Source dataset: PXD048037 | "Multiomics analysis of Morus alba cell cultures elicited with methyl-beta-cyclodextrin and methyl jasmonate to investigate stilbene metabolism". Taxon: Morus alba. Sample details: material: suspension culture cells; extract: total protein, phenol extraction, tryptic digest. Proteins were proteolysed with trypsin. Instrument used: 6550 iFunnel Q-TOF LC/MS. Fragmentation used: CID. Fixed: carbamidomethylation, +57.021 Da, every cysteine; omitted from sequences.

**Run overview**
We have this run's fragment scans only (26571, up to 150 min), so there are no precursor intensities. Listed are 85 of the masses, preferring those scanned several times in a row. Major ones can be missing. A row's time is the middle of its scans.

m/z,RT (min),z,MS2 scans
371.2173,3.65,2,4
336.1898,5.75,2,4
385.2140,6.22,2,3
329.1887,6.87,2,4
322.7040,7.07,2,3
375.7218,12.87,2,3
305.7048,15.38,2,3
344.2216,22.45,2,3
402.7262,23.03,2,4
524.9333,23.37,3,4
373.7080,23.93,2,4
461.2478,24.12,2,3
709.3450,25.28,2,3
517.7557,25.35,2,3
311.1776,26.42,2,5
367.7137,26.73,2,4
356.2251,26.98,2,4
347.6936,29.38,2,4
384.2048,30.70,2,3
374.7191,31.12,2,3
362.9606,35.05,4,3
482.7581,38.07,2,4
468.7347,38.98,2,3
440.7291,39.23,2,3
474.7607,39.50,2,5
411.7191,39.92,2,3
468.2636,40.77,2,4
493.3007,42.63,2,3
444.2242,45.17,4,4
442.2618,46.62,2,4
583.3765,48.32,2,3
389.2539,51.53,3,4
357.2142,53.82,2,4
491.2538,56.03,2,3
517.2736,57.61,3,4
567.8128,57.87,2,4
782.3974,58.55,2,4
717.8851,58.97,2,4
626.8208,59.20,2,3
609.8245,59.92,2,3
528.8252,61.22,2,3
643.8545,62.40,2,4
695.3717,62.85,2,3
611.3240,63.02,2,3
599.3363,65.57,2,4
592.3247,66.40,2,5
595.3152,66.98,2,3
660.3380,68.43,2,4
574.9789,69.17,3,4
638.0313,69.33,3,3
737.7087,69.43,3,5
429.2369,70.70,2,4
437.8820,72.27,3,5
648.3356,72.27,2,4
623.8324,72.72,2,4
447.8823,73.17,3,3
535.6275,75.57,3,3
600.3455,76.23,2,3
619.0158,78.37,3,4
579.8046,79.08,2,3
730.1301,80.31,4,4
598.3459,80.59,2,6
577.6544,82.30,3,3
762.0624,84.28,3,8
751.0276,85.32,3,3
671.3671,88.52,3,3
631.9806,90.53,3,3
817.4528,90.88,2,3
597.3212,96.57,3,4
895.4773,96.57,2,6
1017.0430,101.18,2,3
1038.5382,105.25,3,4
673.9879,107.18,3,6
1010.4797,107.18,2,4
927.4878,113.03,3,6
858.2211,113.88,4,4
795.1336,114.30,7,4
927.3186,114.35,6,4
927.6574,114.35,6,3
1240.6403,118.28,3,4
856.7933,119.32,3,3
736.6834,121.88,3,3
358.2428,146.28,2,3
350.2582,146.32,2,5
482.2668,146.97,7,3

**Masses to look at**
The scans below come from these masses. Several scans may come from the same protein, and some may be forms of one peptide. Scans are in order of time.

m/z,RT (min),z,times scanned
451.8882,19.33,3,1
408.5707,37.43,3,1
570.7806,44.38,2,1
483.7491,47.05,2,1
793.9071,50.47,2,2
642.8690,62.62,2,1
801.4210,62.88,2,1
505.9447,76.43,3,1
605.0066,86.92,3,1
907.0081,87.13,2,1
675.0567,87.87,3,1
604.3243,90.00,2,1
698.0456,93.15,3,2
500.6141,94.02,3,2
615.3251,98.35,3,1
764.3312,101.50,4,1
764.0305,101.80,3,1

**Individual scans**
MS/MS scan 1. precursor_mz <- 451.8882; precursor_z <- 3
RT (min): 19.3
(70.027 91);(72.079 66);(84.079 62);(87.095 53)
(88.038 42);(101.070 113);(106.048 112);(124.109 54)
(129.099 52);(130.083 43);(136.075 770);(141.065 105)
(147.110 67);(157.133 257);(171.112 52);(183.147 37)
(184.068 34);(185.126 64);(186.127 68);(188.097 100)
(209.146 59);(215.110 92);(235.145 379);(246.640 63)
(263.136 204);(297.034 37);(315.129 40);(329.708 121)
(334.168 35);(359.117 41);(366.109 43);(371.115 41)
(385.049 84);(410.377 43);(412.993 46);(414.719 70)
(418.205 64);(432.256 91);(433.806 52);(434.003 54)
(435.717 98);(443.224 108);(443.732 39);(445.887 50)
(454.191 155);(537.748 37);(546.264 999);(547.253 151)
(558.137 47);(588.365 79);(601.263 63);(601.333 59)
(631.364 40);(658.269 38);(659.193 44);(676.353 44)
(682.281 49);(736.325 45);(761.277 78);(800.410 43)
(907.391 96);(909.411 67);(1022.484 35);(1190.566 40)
Hits: {"YVAIGNEDCGKK": "90%"}
Source protein: non-reducing end alpha-L-arabinofuranosidase (L484_027934, W9SI03, Morus notabilis)
Explained peaks:
(70.027 91) = none;(72.079 66) = V immonium;(84.079 62) = K-NH3 immonium;(87.095 53) = none
(88.038 42) = D immonium;(101.070 113) = none;(106.048 112) = none;(124.109 54) = none
(129.099 52) = y1-H2O;(130.083 43) = y1-NH3;(136.075 770) = Y immonium;(141.065 105) = none
(147.110 67) = y1;(157.133 257) = internal-AI-CO;(171.112 52) = internal-VA;(183.147 37) = none
(184.068 34) = none;(185.126 64) = internal-AI;(186.127 68) = none;(188.097 100) = none
(209.146 59) = none;(215.110 92) = none;(235.145 379) = a2;(246.640 63) = none
(263.136 204) = b2;(297.034 37) = none;(315.129 40) = none;(329.708 121) = none
(334.168 35) = b3;(359.117 41) = internal-NED;(366.109 43) = none;(371.115 41) = none
(385.049 84) = none;(410.377 43) = none;(412.993 46) = none;(414.719 70) = none
(418.205 64) = none;(432.256 91) = none;(433.806 52) = none;(434.003 54) = none
(435.717 98) = none;(443.224 108) = none;(443.732 39) = none;(445.887 50) = precursor-H2O+++
(454.191 155) = y8++;(537.748 37) = y10-NH3++;(546.264 999) = y10++;(547.253 151) = none
(558.137 47) = none;(588.365 79) = none;(601.263 63) = none;(601.333 59) = none
(631.364 40) = none;(658.269 38) = none;(659.193 44) = none;(676.353 44) = none
(682.281 49) = none;(736.325 45) = y6;(761.277 78) = none;(800.410 43) = none
(907.391 96) = y8;(909.411 67) = none;(1022.484 35) = none;(1190.566 40) = y11

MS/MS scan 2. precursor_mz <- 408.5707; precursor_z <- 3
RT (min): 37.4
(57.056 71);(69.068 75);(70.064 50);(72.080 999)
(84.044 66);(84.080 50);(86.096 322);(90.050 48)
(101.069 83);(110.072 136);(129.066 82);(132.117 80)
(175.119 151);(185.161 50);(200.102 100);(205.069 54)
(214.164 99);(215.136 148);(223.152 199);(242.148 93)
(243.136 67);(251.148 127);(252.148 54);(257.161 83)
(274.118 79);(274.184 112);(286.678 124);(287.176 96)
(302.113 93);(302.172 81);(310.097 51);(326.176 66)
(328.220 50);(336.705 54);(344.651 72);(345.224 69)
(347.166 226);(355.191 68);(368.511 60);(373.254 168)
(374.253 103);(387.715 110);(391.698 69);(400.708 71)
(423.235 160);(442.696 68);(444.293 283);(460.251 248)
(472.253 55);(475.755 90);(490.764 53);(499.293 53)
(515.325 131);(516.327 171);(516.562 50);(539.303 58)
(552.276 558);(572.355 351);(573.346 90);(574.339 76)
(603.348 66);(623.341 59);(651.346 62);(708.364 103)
Hits: {"HITAEVGAAVVR with an M+1 precursor": "99%"}
Source protein: Malic enzyme (L484_006551, W9SLQ6, Morus notabilis)
Explained peaks:
(57.056 71) = none;(69.068 75) = none;(70.064 50) = none;(72.080 999) = V immonium
(84.044 66) = E-H2O immonium;(84.080 50) = none;(86.096 322) = L/I immonium;(90.050 48) = none
(101.069 83) = internal-GA-CO;(110.072 136) = H immonium;(129.066 82) = internal-GA;(132.117 80) = none
(175.119 151) = y1;(185.161 50) = none;(200.102 100) = internal-GAA;(205.069 54) = none
(214.164 99) = none;(215.136 148) = none;(223.152 199) = a2;(242.148 93) = internal-AAV
(243.136 67) = none;(251.148 127) = b2;(252.148 54) = none;(257.161 83) = y2-NH3
(274.118 79) = none;(274.184 112) = y2;(286.678 124) = y6++;(287.176 96) = none
(302.113 93) = none;(302.172 81) = none;(310.097 51) = none;(326.176 66) = b6++
(328.220 50) = none;(336.705 54) = none;(344.651 72) = none;(345.224 69) = none
(347.166 226) = none;(355.191 68) = none;(368.511 60) = none;(373.254 168) = y3
(374.253 103) = none;(387.715 110) = none;(391.698 69) = none;(400.708 71) = none
(423.235 160) = b4;(442.696 68) = none;(444.293 283) = y4;(460.251 248) = none
(472.253 55) = none;(475.755 90) = none;(490.764 53) = none;(499.293 53) = none
(515.325 131) = y5;(516.327 171) = y5 M+1;(516.562 50) = none;(539.303 58) = none
(552.276 558) = b5;(572.355 351) = y6;(573.346 90) = none;(574.339 76) = none
(603.348 66) = none;(623.341 59) = none;(651.346 62) = b6;(708.364 103) = b7

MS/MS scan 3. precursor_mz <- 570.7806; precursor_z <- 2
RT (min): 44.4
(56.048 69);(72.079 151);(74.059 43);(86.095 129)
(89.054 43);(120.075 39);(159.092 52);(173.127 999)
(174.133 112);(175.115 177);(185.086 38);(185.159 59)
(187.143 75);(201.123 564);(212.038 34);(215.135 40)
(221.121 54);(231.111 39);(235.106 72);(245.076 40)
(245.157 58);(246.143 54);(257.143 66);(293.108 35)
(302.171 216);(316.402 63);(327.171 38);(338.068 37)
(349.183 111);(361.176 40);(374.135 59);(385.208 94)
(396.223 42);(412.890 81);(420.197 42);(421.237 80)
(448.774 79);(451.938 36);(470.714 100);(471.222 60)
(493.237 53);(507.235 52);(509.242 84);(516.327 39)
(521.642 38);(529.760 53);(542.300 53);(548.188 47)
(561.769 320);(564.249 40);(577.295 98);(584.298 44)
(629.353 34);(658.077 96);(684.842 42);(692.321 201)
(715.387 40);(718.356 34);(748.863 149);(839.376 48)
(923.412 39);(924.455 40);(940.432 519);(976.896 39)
Hits: {"TVTFDDLSSR": "99%"}
Source protein: Phospho-2-dehydro-3-deoxyheptonate aldolase (L484_012737, W9RWI1, Morus notabilis)
Explained peaks:
(56.048 69) = none;(72.079 151) = V immonium;(74.059 43) = a1;(86.095 129) = L/I immonium
(89.054 43) = none;(120.075 39) = none;(159.092 52) = none;(173.127 999) = a2
(174.133 112) = a2 M+1;(175.115 177) = none;(185.086 38) = none;(185.159 59) = none
(187.143 75) = none;(201.123 564) = b2;(212.038 34) = none;(215.135 40) = none
(221.121 54) = none;(231.111 39) = none;(235.106 72) = none;(245.076 40) = none
(245.157 58) = none;(246.143 54) = none;(257.143 66) = none;(293.108 35) = none
(302.171 216) = b3;(316.402 63) = none;(327.171 38) = none;(338.068 37) = none
(349.183 111) = y3;(361.176 40) = none;(374.135 59) = none;(385.208 94) = none
(396.223 42) = none;(412.890 81) = none;(420.197 42) = y7++;(421.237 80) = none
(448.774 79) = none;(451.938 36) = none;(470.714 100) = y8++;(471.222 60) = none
(493.237 53) = none;(507.235 52) = none;(509.242 84) = none;(516.327 39) = none
(521.642 38) = none;(529.760 53) = none;(542.300 53) = none;(548.188 47) = none
(561.769 320) = precursor-H2O++;(564.249 40) = none;(577.295 98) = y5;(584.298 44) = none
(629.353 34) = none;(658.077 96) = none;(684.842 42) = none;(692.321 201) = y6
(715.387 40) = none;(718.356 34) = none;(748.863 149) = none;(839.376 48) = y7
(923.412 39) = y8-NH3;(924.455 40) = none;(940.432 519) = y8;(976.896 39) = none

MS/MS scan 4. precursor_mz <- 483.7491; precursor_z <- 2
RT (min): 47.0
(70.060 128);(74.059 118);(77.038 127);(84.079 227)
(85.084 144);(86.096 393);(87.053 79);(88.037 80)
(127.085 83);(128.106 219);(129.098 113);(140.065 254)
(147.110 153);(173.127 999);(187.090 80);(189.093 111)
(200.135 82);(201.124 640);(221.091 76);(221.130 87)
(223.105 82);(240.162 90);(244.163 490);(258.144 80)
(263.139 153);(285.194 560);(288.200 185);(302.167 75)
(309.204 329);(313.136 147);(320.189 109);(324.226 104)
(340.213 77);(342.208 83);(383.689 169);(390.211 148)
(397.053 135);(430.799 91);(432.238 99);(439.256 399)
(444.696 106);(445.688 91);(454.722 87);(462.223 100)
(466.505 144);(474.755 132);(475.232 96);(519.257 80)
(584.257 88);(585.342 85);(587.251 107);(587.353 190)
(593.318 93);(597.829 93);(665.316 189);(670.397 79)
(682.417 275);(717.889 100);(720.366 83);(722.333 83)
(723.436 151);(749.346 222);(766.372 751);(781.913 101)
Hits: {"TVTFDDLR": "70%"}
Source protein: a variant or close relative of Phospho-2-dehydro-3-deoxyheptonate aldolase (L484_012737, W9RWI1, Morus notabilis), if the peptide is right
Explained peaks:
(70.060 128) = none;(74.059 118) = a1;(77.038 127) = none;(84.079 227) = none
(85.084 144) = none;(86.096 393) = L/I immonium;(87.053 79) = none;(88.037 80) = D immonium
(127.085 83) = none;(128.106 219) = none;(129.098 113) = none;(140.065 254) = none
(147.110 153) = none;(173.127 999) = a2;(187.090 80) = none;(189.093 111) = none
(200.135 82) = none;(201.124 640) = b2;(221.091 76) = none;(221.130 87) = none
(223.105 82) = none;(240.162 90) = none;(244.163 490) = none;(258.144 80) = none
(263.139 153) = none;(285.194 560) = none;(288.200 185) = y2;(302.167 75) = b3
(309.204 329) = none;(313.136 147) = none;(320.189 109) = none;(324.226 104) = none
(340.213 77) = none;(342.208 83) = none;(383.689 169) = y6++;(390.211 148) = none
(397.053 135) = none;(430.799 91) = none;(432.238 99) = none;(439.256 399) = none
(444.696 106) = none;(445.688 91) = none;(454.722 87) = none;(462.223 100) = none
(466.505 144) = none;(474.755 132) = none;(475.232 96) = precursor-NH3++;(519.257 80) = none
(584.257 88) = none;(585.342 85) = none;(587.251 107) = none;(587.353 190) = none
(593.318 93) = none;(597.829 93) = none;(665.316 189) = y5;(670.397 79) = none
(682.417 275) = none;(717.889 100) = none;(720.366 83) = none;(722.333 83) = none
(723.436 151) = none;(749.346 222) = y6-NH3;(766.372 751) = y6;(781.913 101) = none

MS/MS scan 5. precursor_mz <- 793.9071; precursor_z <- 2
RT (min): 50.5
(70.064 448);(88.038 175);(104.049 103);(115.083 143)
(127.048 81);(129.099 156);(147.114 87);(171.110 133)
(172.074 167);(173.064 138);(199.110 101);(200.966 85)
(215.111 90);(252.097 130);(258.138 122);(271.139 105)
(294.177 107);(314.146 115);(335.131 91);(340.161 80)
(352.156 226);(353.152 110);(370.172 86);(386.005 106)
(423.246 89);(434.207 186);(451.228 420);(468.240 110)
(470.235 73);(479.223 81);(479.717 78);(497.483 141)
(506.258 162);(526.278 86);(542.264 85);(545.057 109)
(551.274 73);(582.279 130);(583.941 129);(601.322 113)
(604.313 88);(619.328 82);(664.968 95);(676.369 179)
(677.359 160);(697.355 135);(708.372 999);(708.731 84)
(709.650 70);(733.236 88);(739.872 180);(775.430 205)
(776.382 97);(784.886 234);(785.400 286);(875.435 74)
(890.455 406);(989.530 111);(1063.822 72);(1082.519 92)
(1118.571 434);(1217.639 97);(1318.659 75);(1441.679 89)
Hits: {"GNPTVEVDVGLSNGTK": "99%"}
Source protein: phosphopyruvate hydratase (L484_003561, W9RDF9, Morus notabilis)
Explained peaks:
(70.064 448) = P immonium;(88.038 175) = D immonium;(104.049 103) = none;(115.083 143) = none
(127.048 81) = none;(129.099 156) = none;(147.114 87) = y1;(171.110 133) = none
(172.074 167) = b2;(173.064 138) = none;(199.110 101) = internal-PT;(200.966 85) = none
(215.111 90) = none;(252.097 130) = b3-NH3;(258.138 122) = none;(271.139 105) = none
(294.177 107) = none;(314.146 115) = none;(335.131 91) = none;(340.161 80) = none
(352.156 226) = b4-H2O;(353.152 110) = b4-NH3;(370.172 86) = b4;(386.005 106) = none
(423.246 89) = none;(434.207 186) = none;(451.228 420) = b5-H2O;(468.240 110) = none
(470.235 73) = none;(479.223 81) = none;(479.717 78) = none;(497.483 141) = none
(506.258 162) = y5;(526.278 86) = none;(542.264 85) = none;(545.057 109) = none
(551.274 73) = y11-NH3++;(582.279 130) = none;(583.941 129) = none;(601.322 113) = y6-H2O
(604.313 88) = none;(619.328 82) = none;(664.968 95) = none;(676.369 179) = y7
(677.359 160) = none;(697.355 135) = b7;(708.372 999) = y14++;(708.731 84) = none
(709.650 70) = none;(733.236 88) = none;(739.872 180) = none;(775.430 205) = y8
(776.382 97) = none;(784.886 234) = precursor-H2O++;(785.400 286) = precursor-NH3++;(875.435 74) = none
(890.455 406) = y9;(989.530 111) = y10;(1063.822 72) = none;(1082.519 92) = none
(1118.571 434) = y11;(1217.639 97) = y12;(1318.659 75) = none;(1441.679 89) = none

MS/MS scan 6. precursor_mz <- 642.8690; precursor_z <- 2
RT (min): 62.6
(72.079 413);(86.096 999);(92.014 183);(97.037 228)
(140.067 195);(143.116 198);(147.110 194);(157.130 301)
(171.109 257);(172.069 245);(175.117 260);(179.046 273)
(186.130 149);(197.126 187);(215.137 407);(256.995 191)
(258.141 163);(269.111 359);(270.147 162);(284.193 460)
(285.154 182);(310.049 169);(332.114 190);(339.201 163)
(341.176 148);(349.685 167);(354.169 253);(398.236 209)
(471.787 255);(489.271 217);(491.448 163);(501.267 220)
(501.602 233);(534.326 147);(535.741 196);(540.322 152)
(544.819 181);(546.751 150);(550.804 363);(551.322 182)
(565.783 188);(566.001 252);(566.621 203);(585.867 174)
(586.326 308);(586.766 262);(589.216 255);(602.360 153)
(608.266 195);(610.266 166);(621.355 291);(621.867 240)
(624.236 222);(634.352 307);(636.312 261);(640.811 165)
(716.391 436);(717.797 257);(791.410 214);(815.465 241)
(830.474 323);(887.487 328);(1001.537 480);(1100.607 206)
Hits: {"IAVNGLDLNTVR": "99%"}
Source protein: non-reducing end alpha-L-arabinofuranosidase (L484_027934, W9SI03, Morus notabilis)
Explained peaks:
(72.079 413) = V immonium;(86.096 999) = L/I immonium;(92.014 183) = none;(97.037 228) = none
(140.067 195) = none;(143.116 198) = none;(147.110 194) = none;(157.130 301) = a2
(171.109 257) = none;(172.069 245) = none;(175.117 260) = y1;(179.046 273) = none
(186.130 149) = none;(197.126 187) = none;(215.137 407) = none;(256.995 191) = none
(258.141 163) = none;(269.111 359) = none;(270.147 162) = none;(284.193 460) = b3
(285.154 182) = internal-AVN;(310.049 169) = none;(332.114 190) = none;(339.201 163) = none
(341.176 148) = none;(349.685 167) = none;(354.169 253) = none;(398.236 209) = b4
(471.787 255) = none;(489.271 217) = y4;(491.448 163) = none;(501.267 220) = y9++
(501.602 233) = none;(534.326 147) = none;(535.741 196) = none;(540.322 152) = none
(544.819 181) = none;(546.751 150) = none;(550.804 363) = y10++;(551.322 182) = b6-NH3
(565.783 188) = none;(566.001 252) = none;(566.621 203) = none;(585.867 174) = none
(586.326 308) = y11++;(586.766 262) = none;(589.216 255) = none;(602.360 153) = y5
(608.266 195) = none;(610.266 166) = none;(621.355 291) = none;(621.867 240) = none
(624.236 222) = none;(634.352 307) = precursor-NH3++;(636.312 261) = none;(640.811 165) = none
(716.391 436) = none;(717.797 257) = none;(791.410 214) = none;(815.465 241) = none
(830.474 323) = y7;(887.487 328) = y8;(1001.537 480) = y9;(1100.607 206) = y10

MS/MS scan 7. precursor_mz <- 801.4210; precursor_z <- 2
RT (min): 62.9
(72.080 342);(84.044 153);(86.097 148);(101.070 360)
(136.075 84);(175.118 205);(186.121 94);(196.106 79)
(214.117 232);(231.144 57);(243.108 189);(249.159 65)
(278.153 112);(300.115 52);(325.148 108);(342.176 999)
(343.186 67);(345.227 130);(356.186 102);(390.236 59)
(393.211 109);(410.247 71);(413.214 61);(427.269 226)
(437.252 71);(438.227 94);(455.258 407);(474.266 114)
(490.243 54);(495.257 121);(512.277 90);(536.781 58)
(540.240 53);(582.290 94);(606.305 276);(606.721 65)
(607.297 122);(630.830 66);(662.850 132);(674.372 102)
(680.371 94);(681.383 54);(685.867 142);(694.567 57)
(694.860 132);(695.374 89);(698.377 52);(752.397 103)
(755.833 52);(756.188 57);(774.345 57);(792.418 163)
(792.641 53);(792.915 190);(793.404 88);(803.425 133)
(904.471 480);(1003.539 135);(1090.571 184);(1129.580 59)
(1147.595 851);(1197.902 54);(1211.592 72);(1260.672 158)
Hits: {"VNQIGSVTESIEAVR": "90%"}
Source protein: phosphopyruvate hydratase (L484_003561, W9RDF9, Morus notabilis)
Explained peaks:
(72.080 342) = V immonium;(84.044 153) = E-H2O immonium;(86.097 148) = L/I immonium;(101.070 360) = Q immonium
(136.075 84) = none;(175.118 205) = y1;(186.121 94) = a2;(196.106 79) = b2-H2O
(214.117 232) = b2;(231.144 57) = none;(243.108 189) = internal-NQ;(249.159 65) = none
(278.153 112) = none;(300.115 52) = none;(325.148 108) = b3-NH3;(342.176 999) = b3
(343.186 67) = none;(345.227 130) = y3;(356.186 102) = none;(390.236 59) = none
(393.211 109) = y7-H2O++;(410.247 71) = none;(413.214 61) = internal-NQIG;(427.269 226) = none
(437.252 71) = b4-H2O;(438.227 94) = b4-NH3;(455.258 407) = b4;(474.266 114) = y4
(490.243 54) = none;(495.257 121) = b5-NH3;(512.277 90) = b5;(536.781 58) = y10-H2O++
(540.240 53) = none;(582.290 94) = b6-NH3;(606.305 276) = none;(606.721 65) = none
(607.297 122) = none;(630.830 66) = none;(662.850 132) = none;(674.372 102) = y6
(680.371 94) = b7-H2O;(681.383 54) = none;(685.867 142) = y13-H2O++;(694.567 57) = none
(694.860 132) = y13++;(695.374 89) = none;(698.377 52) = b7;(752.397 103) = none
(755.833 52) = none;(756.188 57) = none;(774.345 57) = none;(792.418 163) = precursor-H2O++
(792.641 53) = none;(792.915 190) = precursor-NH3++;(793.404 88) = none;(803.425 133) = y7
(904.471 480) = y8;(1003.539 135) = y9;(1090.571 184) = y10;(1129.580 59) = y11-H2O
(1147.595 851) = y11;(1197.902 54) = none;(1211.592 72) = none;(1260.672 158) = y12

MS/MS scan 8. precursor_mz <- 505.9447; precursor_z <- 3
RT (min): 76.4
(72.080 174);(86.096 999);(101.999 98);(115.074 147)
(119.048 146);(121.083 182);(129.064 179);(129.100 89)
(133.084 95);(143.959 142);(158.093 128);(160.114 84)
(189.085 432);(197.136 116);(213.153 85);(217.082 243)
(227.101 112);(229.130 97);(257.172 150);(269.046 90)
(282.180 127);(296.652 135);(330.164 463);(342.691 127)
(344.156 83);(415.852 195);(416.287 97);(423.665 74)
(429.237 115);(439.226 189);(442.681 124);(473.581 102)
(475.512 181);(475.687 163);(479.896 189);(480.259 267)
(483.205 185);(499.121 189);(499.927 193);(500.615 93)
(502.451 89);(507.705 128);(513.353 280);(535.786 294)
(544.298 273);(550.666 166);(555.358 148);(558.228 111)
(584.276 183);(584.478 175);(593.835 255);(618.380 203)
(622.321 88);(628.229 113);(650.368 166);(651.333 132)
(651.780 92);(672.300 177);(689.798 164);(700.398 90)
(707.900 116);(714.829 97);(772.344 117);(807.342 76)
Hits: {"TDLVQM(+15.99)LADLKPR": "90%"}
Source protein: non-reducing end alpha-L-arabinofuranosidase (L484_027934, W9SI03, Morus notabilis)
Explained peaks:
(72.080 174) = V immonium;(86.096 999) = L/I immonium;(101.999 98) = none;(115.074 147) = none
(119.048 146) = none;(121.083 182) = none;(129.064 179) = none;(129.100 89) = none
(133.084 95) = none;(143.959 142) = none;(158.093 128) = y1-NH3;(160.114 84) = none
(189.085 432) = a2;(197.136 116) = none;(213.153 85) = none;(217.082 243) = b2
(227.101 112) = none;(229.130 97) = none;(257.172 150) = none;(269.046 90) = none
(282.180 127) = none;(296.652 135) = none;(330.164 463) = b3;(342.691 127) = none
(344.156 83) = none;(415.852 195) = none;(416.287 97) = none;(423.665 74) = none
(429.237 115) = b4;(439.226 189) = none;(442.681 124) = none;(473.581 102) = none
(475.512 181) = none;(475.687 163) = none;(479.896 189) = none;(480.259 267) = none
(483.205 185) = none;(499.121 189) = none;(499.927 193) = none;(500.615 93) = none
(502.451 89) = none;(507.705 128) = none;(513.353 280) = y4;(535.786 294) = y9-NH3++
(544.298 273) = y9++;(550.666 166) = none;(555.358 148) = none;(558.228 111) = none
(584.276 183) = none;(584.478 175) = none;(593.835 255) = y10++;(618.380 203) = y11-CH4SO++
(622.321 88) = none;(628.229 113) = none;(650.368 166) = y11++;(651.333 132) = none
(651.780 92) = none;(672.300 177) = none;(689.798 164) = none;(700.398 90) = none
(707.900 116) = y12++;(714.829 97) = none;(772.344 117) = none;(807.342 76) = none

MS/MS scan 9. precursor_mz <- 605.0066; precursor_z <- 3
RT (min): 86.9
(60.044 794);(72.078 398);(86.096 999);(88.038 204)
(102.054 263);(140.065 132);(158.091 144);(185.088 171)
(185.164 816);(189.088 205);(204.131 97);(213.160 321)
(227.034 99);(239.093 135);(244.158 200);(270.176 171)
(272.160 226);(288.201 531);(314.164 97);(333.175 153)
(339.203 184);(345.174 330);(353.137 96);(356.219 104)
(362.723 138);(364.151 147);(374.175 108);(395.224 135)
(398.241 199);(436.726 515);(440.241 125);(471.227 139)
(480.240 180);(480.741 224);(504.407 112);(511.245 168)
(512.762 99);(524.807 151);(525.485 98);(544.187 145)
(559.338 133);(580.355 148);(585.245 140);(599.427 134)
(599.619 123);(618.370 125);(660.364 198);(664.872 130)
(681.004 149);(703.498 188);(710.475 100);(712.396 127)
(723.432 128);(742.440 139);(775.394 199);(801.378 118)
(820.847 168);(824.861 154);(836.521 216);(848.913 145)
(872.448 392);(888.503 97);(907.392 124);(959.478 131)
Hits: {"VIGTLLGSISPDGTVDIR": "90%"}
Source protein: Eukaryotic translation initiation factor 3 subunit F (L484_026379, W9RL72, Morus notabilis)
Explained peaks:
(60.044 794) = S immonium;(72.078 398) = V immonium;(86.096 999) = L/I immonium;(88.038 204) = D immonium
(102.054 263) = none;(140.065 132) = none;(158.091 144) = y1-NH3;(185.088 171) = none
(185.164 816) = a2;(189.088 205) = none;(204.131 97) = none;(213.160 321) = b2
(227.034 99) = none;(239.093 135) = none;(244.158 200) = none;(270.176 171) = b3
(272.160 226) = internal-IGT;(288.201 531) = y2;(314.164 97) = none;(333.175 153) = none
(339.203 184) = none;(345.174 330) = internal-GSIS;(353.137 96) = none;(356.219 104) = none
(362.723 138) = none;(364.151 147) = none;(374.175 108) = none;(395.224 135) = none
(398.241 199) = none;(436.726 515) = y8++;(440.241 125) = none;(471.227 139) = none
(480.240 180) = y9++;(480.741 224) = none;(504.407 112) = none;(511.245 168) = none
(512.762 99) = none;(524.807 151) = none;(525.485 98) = none;(544.187 145) = none
(559.338 133) = none;(580.355 148) = none;(585.245 140) = internal-PDGTVD;(599.427 134) = none
(599.619 123) = none;(618.370 125) = none;(660.364 198) = y6;(664.872 130) = none
(681.004 149) = none;(703.498 188) = none;(710.475 100) = none;(712.396 127) = none
(723.432 128) = b8-H2O;(742.440 139) = none;(775.394 199) = y7;(801.378 118) = none
(820.847 168) = none;(824.861 154) = none;(836.521 216) = b9-H2O;(848.913 145) = none
(872.448 392) = y8;(888.503 97) = none;(907.392 124) = none;(959.478 131) = y9

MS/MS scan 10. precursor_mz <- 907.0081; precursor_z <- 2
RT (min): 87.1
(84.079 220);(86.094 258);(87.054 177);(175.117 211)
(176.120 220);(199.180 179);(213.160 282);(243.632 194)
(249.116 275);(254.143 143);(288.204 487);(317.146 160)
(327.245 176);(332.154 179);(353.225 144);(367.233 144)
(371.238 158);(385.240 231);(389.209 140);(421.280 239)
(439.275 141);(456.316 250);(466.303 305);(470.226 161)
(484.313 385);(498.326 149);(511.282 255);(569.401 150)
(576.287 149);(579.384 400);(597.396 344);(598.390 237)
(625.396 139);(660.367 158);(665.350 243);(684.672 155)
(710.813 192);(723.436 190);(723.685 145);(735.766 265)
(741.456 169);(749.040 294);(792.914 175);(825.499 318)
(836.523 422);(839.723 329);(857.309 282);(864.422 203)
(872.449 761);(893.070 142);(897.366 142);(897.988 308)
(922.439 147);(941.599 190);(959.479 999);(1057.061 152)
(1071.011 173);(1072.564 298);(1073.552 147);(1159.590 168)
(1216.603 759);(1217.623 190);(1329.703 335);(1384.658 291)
The same neutral mass as scan 9, at another charge and at about the same time. Shared peaks include scan 9's b2, y2, y6, y8 and y9.
Hits: {"VIGTLLGSISPDGTVDIR": "99%"}
Source protein: Eukaryotic translation initiation factor 3 subunit F (L484_026379, W9RL72, Morus notabilis)
Explained peaks:
(84.079 220) = none;(86.094 258) = none;(87.054 177) = none;(175.117 211) = y1
(176.120 220) = none;(199.180 179) = none;(213.160 282) = b2;(243.632 194) = none
(249.116 275) = none;(254.143 143) = none;(288.204 487) = y2;(317.146 160) = none
(327.245 176) = none;(332.154 179) = none;(353.225 144) = none;(367.233 144) = none
(371.238 158) = none;(385.240 231) = none;(389.209 140) = none;(421.280 239) = none
(439.275 141) = none;(456.316 250) = a5;(466.303 305) = b5-H2O;(470.226 161) = internal-PDGTV
(484.313 385) = b5;(498.326 149) = none;(511.282 255) = none;(569.401 150) = a6
(576.287 149) = none;(579.384 400) = b6-H2O;(597.396 344) = b6;(598.390 237) = none
(625.396 139) = none;(660.367 158) = y6;(665.350 243) = y13++;(684.672 155) = none
(710.813 192) = none;(723.436 190) = b8-H2O;(723.685 145) = none;(735.766 265) = none
(741.456 169) = b8;(749.040 294) = none;(792.914 175) = none;(825.499 318) = none
(836.523 422) = b9-H2O;(839.723 329) = none;(857.309 282) = none;(864.422 203) = none
(872.449 761) = y8;(893.070 142) = none;(897.366 142) = none;(897.988 308) = none
(922.439 147) = none;(941.599 190) = none;(959.479 999) = y9;(1057.061 152) = none
(1071.011 173) = none;(1072.564 298) = y10;(1073.552 147) = none;(1159.590 168) = y11
(1216.603 759) = none;(1217.623 190) = none;(1329.703 335) = y13;(1384.658 291) = none

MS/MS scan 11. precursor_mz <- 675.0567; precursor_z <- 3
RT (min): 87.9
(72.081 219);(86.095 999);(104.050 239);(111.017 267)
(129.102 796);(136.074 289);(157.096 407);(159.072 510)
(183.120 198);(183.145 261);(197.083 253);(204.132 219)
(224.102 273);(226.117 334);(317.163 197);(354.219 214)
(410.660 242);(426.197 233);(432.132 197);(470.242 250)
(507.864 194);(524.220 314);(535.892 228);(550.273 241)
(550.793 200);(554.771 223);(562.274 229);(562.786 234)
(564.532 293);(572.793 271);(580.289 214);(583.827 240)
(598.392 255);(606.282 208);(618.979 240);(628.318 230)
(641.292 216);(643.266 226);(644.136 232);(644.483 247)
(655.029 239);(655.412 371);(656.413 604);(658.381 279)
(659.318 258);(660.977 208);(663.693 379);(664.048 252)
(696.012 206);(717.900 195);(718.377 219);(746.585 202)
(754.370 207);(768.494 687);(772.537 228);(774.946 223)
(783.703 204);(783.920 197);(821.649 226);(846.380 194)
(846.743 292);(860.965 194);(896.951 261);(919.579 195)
Hits: {"GVSK(+43.01)AVENVNTIIGPALIGK": "40%"}
Source protein: phosphopyruvate hydratase (L484_003561, W9RDF9, Morus notabilis), if the peptide is right
Explained peaks:
(72.081 219) = V immonium;(86.095 999) = L/I immonium;(104.050 239) = none;(111.017 267) = none
(129.102 796) = a2;(136.074 289) = none;(157.096 407) = b2;(159.072 510) = none
(183.120 198) = none;(183.145 261) = none;(197.083 253) = none;(204.132 219) = y2
(224.102 273) = none;(226.117 334) = b3-H2O;(317.163 197) = none;(354.219 214) = none
(410.660 242) = none;(426.197 233) = none;(432.132 197) = none;(470.242 250) = none
(507.864 194) = none;(524.220 314) = none;(535.892 228) = none;(550.273 241) = none
(550.793 200) = none;(554.771 223) = none;(562.274 229) = none;(562.786 234) = b11-H2O++
(564.532 293) = none;(572.793 271) = none;(580.289 214) = none;(583.827 240) = none
(598.392 255) = y6;(606.282 208) = none;(618.979 240) = none;(628.318 230) = none
(641.292 216) = none;(643.266 226) = none;(644.136 232) = none;(644.483 247) = none
(655.029 239) = none;(655.412 371) = y7;(656.413 604) = none;(658.381 279) = none
(659.318 258) = none;(660.977 208) = none;(663.693 379) = none;(664.048 252) = none
(696.012 206) = none;(717.900 195) = none;(718.377 219) = none;(746.585 202) = none
(754.370 207) = none;(768.494 687) = y8;(772.537 228) = none;(774.946 223) = none
(783.703 204) = none;(783.920 197) = none;(821.649 226) = none;(846.380 194) = none
(846.743 292) = none;(860.965 194) = none;(896.951 261) = none;(919.579 195) = none

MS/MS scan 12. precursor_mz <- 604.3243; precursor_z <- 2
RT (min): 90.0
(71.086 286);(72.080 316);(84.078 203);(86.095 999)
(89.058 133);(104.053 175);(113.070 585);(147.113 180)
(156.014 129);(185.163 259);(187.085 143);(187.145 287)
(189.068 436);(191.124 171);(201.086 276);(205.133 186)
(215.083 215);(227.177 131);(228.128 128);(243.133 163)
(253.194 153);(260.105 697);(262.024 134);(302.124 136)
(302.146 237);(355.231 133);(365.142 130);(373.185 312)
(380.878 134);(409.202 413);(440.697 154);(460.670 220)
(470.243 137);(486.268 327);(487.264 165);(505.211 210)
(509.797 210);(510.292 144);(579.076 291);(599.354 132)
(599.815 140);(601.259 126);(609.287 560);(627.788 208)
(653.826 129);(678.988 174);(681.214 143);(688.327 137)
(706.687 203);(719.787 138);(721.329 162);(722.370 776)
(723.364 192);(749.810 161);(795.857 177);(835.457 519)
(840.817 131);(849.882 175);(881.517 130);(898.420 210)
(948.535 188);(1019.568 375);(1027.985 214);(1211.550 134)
Hits: {"GMALLLAEFDK": "99%"}
Source protein: ATP synthase 24 kDa subunit (L484_005188, W9QC63, Morus notabilis)
Explained peaks:
(71.086 286) = none;(72.080 316) = none;(84.078 203) = none;(86.095 999) = L/I immonium
(89.058 133) = none;(104.053 175) = M immonium;(113.070 585) = none;(147.113 180) = y1
(156.014 129) = none;(185.163 259) = none;(187.085 143) = none;(187.145 287) = none
(189.068 436) = b2;(191.124 171) = none;(201.086 276) = internal-AE;(205.133 186) = none
(215.083 215) = none;(227.177 131) = none;(228.128 128) = none;(243.133 163) = none
(253.194 153) = none;(260.105 697) = b3;(262.024 134) = none;(302.124 136) = none
(302.146 237) = none;(355.231 133) = none;(365.142 130) = none;(373.185 312) = b4
(380.878 134) = none;(409.202 413) = y3;(440.697 154) = none;(460.670 220) = none
(470.243 137) = none;(486.268 327) = b5;(487.264 165) = none;(505.211 210) = none
(509.797 210) = none;(510.292 144) = y9++;(579.076 291) = none;(599.354 132) = b6
(599.815 140) = none;(601.259 126) = none;(609.287 560) = y5;(627.788 208) = none
(653.826 129) = none;(678.988 174) = none;(681.214 143) = none;(688.327 137) = none
(706.687 203) = none;(719.787 138) = none;(721.329 162) = none;(722.370 776) = y6
(723.364 192) = none;(749.810 161) = none;(795.857 177) = none;(835.457 519) = y7
(840.817 131) = none;(849.882 175) = none;(881.517 130) = none;(898.420 210) = none
(948.535 188) = y8;(1019.568 375) = y9;(1027.985 214) = none;(1211.550 134) = none

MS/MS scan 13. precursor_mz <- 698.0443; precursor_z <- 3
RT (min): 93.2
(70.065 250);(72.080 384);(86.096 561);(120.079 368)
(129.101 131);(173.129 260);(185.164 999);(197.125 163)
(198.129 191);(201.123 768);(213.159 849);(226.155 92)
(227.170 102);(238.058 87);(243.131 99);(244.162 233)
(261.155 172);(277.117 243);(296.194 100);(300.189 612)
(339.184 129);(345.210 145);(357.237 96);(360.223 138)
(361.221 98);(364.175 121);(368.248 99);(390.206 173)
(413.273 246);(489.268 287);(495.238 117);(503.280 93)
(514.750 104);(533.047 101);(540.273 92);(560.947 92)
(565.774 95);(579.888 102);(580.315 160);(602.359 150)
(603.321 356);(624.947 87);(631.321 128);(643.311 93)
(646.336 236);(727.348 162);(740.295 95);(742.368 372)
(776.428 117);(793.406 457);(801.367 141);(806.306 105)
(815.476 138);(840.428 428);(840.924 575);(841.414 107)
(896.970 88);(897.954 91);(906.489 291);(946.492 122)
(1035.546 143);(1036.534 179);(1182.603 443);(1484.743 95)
Hits: {"SLVLPVPAFNVIN(+0.98)GGSHAGNK": "75%", "SLVLPVPAFN(+0.98)VINGGSHAGNK": "10%"}
Localization is not certain.
Source protein: phosphopyruvate hydratase (L484_003561, W9RDF9, Morus notabilis)
Explained peaks for the first candidate:
(70.065 250) = P immonium;(72.080 384) = V immonium;(86.096 561) = L/I immonium;(120.079 368) = F immonium
(129.101 131) = y1-H2O;(173.129 260) = a2;(185.164 999) = none;(197.125 163) = none
(198.129 191) = none;(201.123 768) = b2;(213.159 849) = none;(226.155 92) = none
(227.170 102) = none;(238.058 87) = none;(243.131 99) = none;(244.162 233) = none
(261.155 172) = y2;(277.117 243) = none;(296.194 100) = none;(300.189 612) = b3
(339.184 129) = none;(345.210 145) = none;(357.237 96) = none;(360.223 138) = none
(361.221 98) = none;(364.175 121) = y8++;(368.248 99) = none;(390.206 173) = none
(413.273 246) = b4;(489.268 287) = none;(495.238 117) = none;(503.280 93) = none
(514.750 104) = none;(533.047 101) = none;(540.273 92) = none;(560.947 92) = none
(565.774 95) = none;(579.888 102) = none;(580.315 160) = none;(602.359 150) = none
(603.321 356) = none;(624.947 87) = none;(631.321 128) = none;(643.311 93) = none
(646.336 236) = none;(727.348 162) = y8;(740.295 95) = none;(742.368 372) = y15++
(776.428 117) = none;(793.406 457) = none;(801.367 141) = none;(806.306 105) = none
(815.476 138) = none;(840.428 428) = y17++;(840.924 575) = y17++ M+1;(841.414 107) = none
(896.970 88) = y18++;(897.954 91) = none;(906.489 291) = none;(946.492 122) = y19++
(1035.546 143) = none;(1036.534 179) = none;(1182.603 443) = none;(1484.743 95) = none

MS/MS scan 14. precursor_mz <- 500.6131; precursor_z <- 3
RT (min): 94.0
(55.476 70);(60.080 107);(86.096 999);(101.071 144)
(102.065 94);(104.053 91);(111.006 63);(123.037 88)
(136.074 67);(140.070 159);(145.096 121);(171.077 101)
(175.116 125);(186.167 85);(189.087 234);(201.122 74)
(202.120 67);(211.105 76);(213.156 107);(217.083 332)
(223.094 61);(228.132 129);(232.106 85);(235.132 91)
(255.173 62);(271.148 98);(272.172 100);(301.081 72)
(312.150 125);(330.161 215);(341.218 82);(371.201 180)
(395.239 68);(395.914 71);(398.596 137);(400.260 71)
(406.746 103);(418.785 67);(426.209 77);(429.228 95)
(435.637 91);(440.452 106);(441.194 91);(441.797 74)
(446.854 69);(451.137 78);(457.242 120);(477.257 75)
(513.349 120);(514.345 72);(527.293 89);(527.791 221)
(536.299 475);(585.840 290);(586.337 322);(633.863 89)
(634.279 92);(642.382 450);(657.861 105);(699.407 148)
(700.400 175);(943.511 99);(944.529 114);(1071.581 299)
Against scan 8, this peptide measures about 15.99 Da lighter. Recurring here: that scan's b2, b3, b4 and y4. Moved by the same mass, divided by the ion's charge: that scan's y9++ to 536.299, y10++ to 585.840, y11++ to 642.382.
Hits: {"TDLVQMLADLKPR": "99%"}
Source protein: non-reducing end alpha-L-arabinofuranosidase (L484_027934, W9SI03, Morus notabilis)
Explained peaks:
(55.476 70) = none;(60.080 107) = none;(86.096 999) = L/I immonium;(101.071 144) = Q immonium
(102.065 94) = none;(104.053 91) = M immonium;(111.006 63) = none;(123.037 88) = none
(136.074 67) = none;(140.070 159) = none;(145.096 121) = none;(171.077 101) = none
(175.116 125) = y1;(186.167 85) = none;(189.087 234) = a2;(201.122 74) = none
(202.120 67) = none;(211.105 76) = none;(213.156 107) = internal-LV;(217.083 332) = b2
(223.094 61) = none;(228.132 129) = internal-VQ;(232.106 85) = none;(235.132 91) = none
(255.173 62) = none;(271.148 98) = none;(272.172 100) = y2;(301.081 72) = none
(312.150 125) = b3-H2O;(330.161 215) = b3;(341.218 82) = none;(371.201 180) = none
(395.239 68) = none;(395.914 71) = none;(398.596 137) = none;(400.260 71) = y3
(406.746 103) = y7++;(418.785 67) = none;(426.209 77) = none;(429.228 95) = b4
(435.637 91) = none;(440.452 106) = none;(441.194 91) = none;(441.797 74) = none
(446.854 69) = none;(451.137 78) = none;(457.242 120) = none;(477.257 75) = none
(513.349 120) = y4;(514.345 72) = none;(527.293 89) = y9-H2O++;(527.791 221) = y9-NH3++
(536.299 475) = y9++;(585.840 290) = y10++;(586.337 322) = y10++ M+1;(633.863 89) = y11-NH3++
(634.279 92) = none;(642.382 450) = y11++;(657.861 105) = none;(699.407 148) = y6
(700.400 175) = none;(943.511 99) = y8;(944.529 114) = none;(1071.581 299) = y9

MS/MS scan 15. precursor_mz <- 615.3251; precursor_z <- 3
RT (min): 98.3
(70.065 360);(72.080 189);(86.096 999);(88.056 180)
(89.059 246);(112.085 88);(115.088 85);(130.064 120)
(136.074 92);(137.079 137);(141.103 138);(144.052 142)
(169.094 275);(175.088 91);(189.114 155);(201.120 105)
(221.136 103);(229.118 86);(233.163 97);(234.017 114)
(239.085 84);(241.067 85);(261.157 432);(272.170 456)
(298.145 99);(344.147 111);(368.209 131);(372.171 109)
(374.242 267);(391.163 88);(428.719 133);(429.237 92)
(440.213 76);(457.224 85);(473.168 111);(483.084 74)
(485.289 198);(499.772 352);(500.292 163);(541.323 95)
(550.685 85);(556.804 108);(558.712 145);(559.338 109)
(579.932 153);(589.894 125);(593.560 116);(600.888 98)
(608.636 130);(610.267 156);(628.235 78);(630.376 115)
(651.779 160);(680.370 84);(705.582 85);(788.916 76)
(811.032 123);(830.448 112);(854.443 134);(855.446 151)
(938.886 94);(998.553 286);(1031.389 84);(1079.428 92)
Hits: {"VEVEEFLPAEAAIDAIK": "90%"}
Source protein: inorganic diphosphatase (L484_026756, W9SD68, Morus notabilis)
Explained peaks:
(70.065 360) = P immonium;(72.080 189) = V immonium;(86.096 999) = L/I immonium;(88.056 180) = none
(89.059 246) = none;(112.085 88) = none;(115.088 85) = none;(130.064 120) = none
(136.074 92) = none;(137.079 137) = none;(141.103 138) = none;(144.052 142) = none
(169.094 275) = none;(175.088 91) = none;(189.114 155) = none;(201.120 105) = a2
(221.136 103) = none;(229.118 86) = b2;(233.163 97) = none;(234.017 114) = none
(239.085 84) = none;(241.067 85) = none;(261.157 432) = none;(272.170 456) = none
(298.145 99) = none;(344.147 111) = none;(368.209 131) = none;(372.171 109) = none
(374.242 267) = none;(391.163 88) = none;(428.719 133) = none;(429.237 92) = y4-NH3
(440.213 76) = none;(457.224 85) = b4;(473.168 111) = none;(483.084 74) = none
(485.289 198) = none;(499.772 352) = y10++;(500.292 163) = none;(541.323 95) = y5-H2O
(550.685 85) = none;(556.804 108) = none;(558.712 145) = none;(559.338 109) = y5
(579.932 153) = none;(589.894 125) = none;(593.560 116) = none;(600.888 98) = none
(608.636 130) = none;(610.267 156) = none;(628.235 78) = none;(630.376 115) = y6
(651.779 160) = none;(680.370 84) = none;(705.582 85) = none;(788.916 76) = none
(811.032 123) = none;(830.448 112) = y8;(854.443 134) = none;(855.446 151) = none
(938.886 94) = none;(998.553 286) = y10;(1031.389 84) = none;(1079.428 92) = none

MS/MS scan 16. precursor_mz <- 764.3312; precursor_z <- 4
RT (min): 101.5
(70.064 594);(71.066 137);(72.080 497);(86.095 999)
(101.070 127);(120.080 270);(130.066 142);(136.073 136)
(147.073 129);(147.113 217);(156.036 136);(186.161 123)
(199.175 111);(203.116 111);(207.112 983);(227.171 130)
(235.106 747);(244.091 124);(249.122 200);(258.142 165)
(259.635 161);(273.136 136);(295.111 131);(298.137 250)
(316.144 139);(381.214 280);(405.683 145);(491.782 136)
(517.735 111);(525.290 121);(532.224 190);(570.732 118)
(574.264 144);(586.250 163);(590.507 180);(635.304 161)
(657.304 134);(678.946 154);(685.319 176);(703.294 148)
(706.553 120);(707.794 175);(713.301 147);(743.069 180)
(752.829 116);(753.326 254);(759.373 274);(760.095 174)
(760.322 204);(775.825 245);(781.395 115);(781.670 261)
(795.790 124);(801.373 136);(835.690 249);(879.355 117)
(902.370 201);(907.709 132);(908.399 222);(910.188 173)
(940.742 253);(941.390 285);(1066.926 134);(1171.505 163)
Hits: {"SFVSEYPIVSIEDPFDQDDWEHYAK and a potassium ion in place of a proton (+37.956 Da), position not fixed by the fragments": "40%"}
Source protein: phosphopyruvate hydratase (L484_003561, W9RDF9, Morus notabilis), if the peptide is right
Explained peaks:
(70.064 594) = P immonium;(71.066 137) = none;(72.080 497) = V immonium;(86.095 999) = L/I immonium
(101.070 127) = Q immonium;(120.080 270) = F immonium;(130.066 142) = none;(136.073 136) = Y immonium
(147.073 129) = none;(147.113 217) = y1;(156.036 136) = none;(186.161 123) = none
(199.175 111) = none;(203.116 111) = none;(207.112 983) = a2;(227.171 130) = none
(235.106 747) = b2;(244.091 124) = internal-DQ;(249.122 200) = none;(258.142 165) = none
(259.635 161) = y4++;(273.136 136) = none;(295.111 131) = none;(298.137 250) = none
(316.144 139) = none;(381.214 280) = y3;(405.683 145) = none;(491.782 136) = none
(517.735 111) = none;(525.290 121) = none;(532.224 190) = y8++;(570.732 118) = none
(574.264 144) = none;(586.250 163) = none;(590.507 180) = none;(635.304 161) = none
(657.304 134) = none;(678.946 154) = none;(685.319 176) = a6;(703.294 148) = none
(706.553 120) = none;(707.794 175) = none;(713.301 147) = b6;(743.069 180) = none
(752.829 116) = none;(753.326 254) = none;(759.373 274) = none;(760.095 174) = none
(760.322 204) = none;(775.825 245) = y12++;(781.395 115) = none;(781.670 261) = none
(795.790 124) = none;(801.373 136) = none;(835.690 249) = y20+++;(879.355 117) = none
(902.370 201) = none;(907.709 132) = y22+++;(908.399 222) = none;(910.188 173) = none
(940.742 253) = y23+++;(941.390 285) = none;(1066.926 134) = none;(1171.505 163) = y19++

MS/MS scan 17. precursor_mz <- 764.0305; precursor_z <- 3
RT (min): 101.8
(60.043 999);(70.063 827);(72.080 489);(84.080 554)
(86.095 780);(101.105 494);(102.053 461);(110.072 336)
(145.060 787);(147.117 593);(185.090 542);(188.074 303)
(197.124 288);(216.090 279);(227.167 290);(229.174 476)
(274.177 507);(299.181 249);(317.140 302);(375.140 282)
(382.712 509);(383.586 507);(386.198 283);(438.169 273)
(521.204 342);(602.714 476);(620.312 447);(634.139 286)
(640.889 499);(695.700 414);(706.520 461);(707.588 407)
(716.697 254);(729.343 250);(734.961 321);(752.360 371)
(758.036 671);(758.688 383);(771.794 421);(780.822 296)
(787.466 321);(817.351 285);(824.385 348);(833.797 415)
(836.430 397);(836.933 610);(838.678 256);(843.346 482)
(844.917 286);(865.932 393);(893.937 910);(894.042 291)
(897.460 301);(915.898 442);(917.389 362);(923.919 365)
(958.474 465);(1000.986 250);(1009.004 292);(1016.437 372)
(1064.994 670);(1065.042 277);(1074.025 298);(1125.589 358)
Hits: {"SGETEDTFIADLSVGLATGQIK, carrying a calcium ion in place of two protons (+37.947 Da) at an undetermined site": "35%"}
Source protein: phosphopyruvate hydratase (L484_003561, W9RDF9, Morus notabilis), if the peptide is right
Explained peaks:
(60.043 999) = a1;(70.063 827) = none;(72.080 489) = V immonium;(84.080 554) = K-NH3 immonium
(86.095 780) = L/I immonium;(101.105 494) = none;(102.053 461) = E immonium;(110.072 336) = none
(145.060 787) = b2;(147.117 593) = none;(185.090 542) = none;(188.074 303) = none
(197.124 288) = none;(216.090 279) = none;(227.167 290) = none;(229.174 476) = none
(274.177 507) = none;(299.181 249) = none;(317.140 302) = none;(375.140 282) = none
(382.712 509) = none;(383.586 507) = none;(386.198 283) = none;(438.169 273) = none
(521.204 342) = none;(602.714 476) = none;(620.312 447) = y12++;(634.139 286) = none
(640.889 499) = none;(695.700 414) = none;(706.520 461) = none;(707.588 407) = none
(716.697 254) = none;(729.343 250) = none;(734.961 321) = none;(752.360 371) = none
(758.036 671) = precursor-H2O+++;(758.688 383) = none;(771.794 421) = none;(780.822 296) = none
(787.466 321) = y8;(817.351 285) = none;(824.385 348) = none;(833.797 415) = none
(836.430 397) = y16++;(836.933 610) = y16++ M+1;(838.678 256) = none;(843.346 482) = none
(844.917 286) = none;(865.932 393) = none;(893.937 910) = y17++;(894.042 291) = none
(897.460 301) = none;(915.898 442) = none;(917.389 362) = none;(923.919 365) = none
(958.474 465) = y18++;(1000.986 250) = none;(1009.004 292) = y19++;(1016.437 372) = none
(1064.994 670) = y20-NH3++;(1065.042 277) = none;(1074.025 298) = none;(1125.589 358) = none

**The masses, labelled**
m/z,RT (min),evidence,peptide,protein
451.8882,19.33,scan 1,YVAIGNEDCGKK,non-reducing end alpha-L-arabinofuranosidase (W9SI03)
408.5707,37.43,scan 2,HITAEVGAAVVR with an M+1 precursor,Malic enzyme (W9SLQ6)
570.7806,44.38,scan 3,TVTFDDLSSR,Phospho-2-dehydro-3-deoxyheptonate aldolase (W9RWI1)
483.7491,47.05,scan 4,TVTFDDLR (uncertain),"a variant or close relative of Phospho-2-dehydro-3-deoxyheptonate aldolase (W9RWI1), if the peptide is right"
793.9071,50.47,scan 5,GNPTVEVDVGLSNGTK,phosphopyruvate hydratase (W9RDF9)
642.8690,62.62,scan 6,IAVNGLDLNTVR,non-reducing end alpha-L-arabinofuranosidase (W9SI03)
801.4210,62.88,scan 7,VNQIGSVTESIEAVR,phosphopyruvate hydratase (W9RDF9)
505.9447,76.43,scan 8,TDLVQM(+15.99)LADLKPR,non-reducing end alpha-L-arabinofuranosidase (W9SI03)
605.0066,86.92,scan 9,VIGTLLGSISPDGTVDIR,Eukaryotic translation initiation factor 3 subunit F (W9RL72)
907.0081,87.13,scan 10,VIGTLLGSISPDGTVDIR,Eukaryotic translation initiation factor 3 subunit F (W9RL72)
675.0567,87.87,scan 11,GVSK(+43.01)AVENVNTIIGPALIGK (only a guess),"phosphopyruvate hydratase (W9RDF9), if the peptide is right"
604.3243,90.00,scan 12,GMALLLAEFDK,ATP synthase 24 kDa subunit (W9QC63)
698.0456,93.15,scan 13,SLVLPVPAFNVIN(+0.98)GGSHAGNK (site uncertain),phosphopyruvate hydratase (W9RDF9)
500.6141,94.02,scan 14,TDLVQMLADLKPR,non-reducing end alpha-L-arabinofuranosidase (W9SI03)
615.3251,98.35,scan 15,VEVEEFLPAEAAIDAIK,inorganic diphosphatase (W9SD68)
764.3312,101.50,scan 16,SFVSEYPIVSIEDPFDQDDWEHYAK with a potassium ion in place of a proton (+37.956 Da) (unlocalised) (only a guess),"phosphopyruvate hydratase (W9RDF9), if the peptide is right"
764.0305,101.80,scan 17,"SGETEDTFIADLSVGLATGQIK, carrying a calcium ion in place of two protons (+37.947 Da) at an undetermined site (only a guess)","phosphopyruvate hydratase (W9RDF9), if the peptide is right"

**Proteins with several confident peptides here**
- Scans 1, 6, 8 and 14: 3 peptides of non-reducing end alpha-L-arabinofuranosidase (L484_027934, W9SI03, Morus notabilis). These scans cover residues 246-258, 346-357 and 538-549 of its 620 residues.
- Scans 5, 7 and 13: 3 peptides of phosphopyruvate hydratase (L484_003561, W9RDF9, Morus notabilis). These scans cover residues 17-32, 147-167 and 353-367 of its 444 residues. Scans 11, 16 and 17 may belong here too.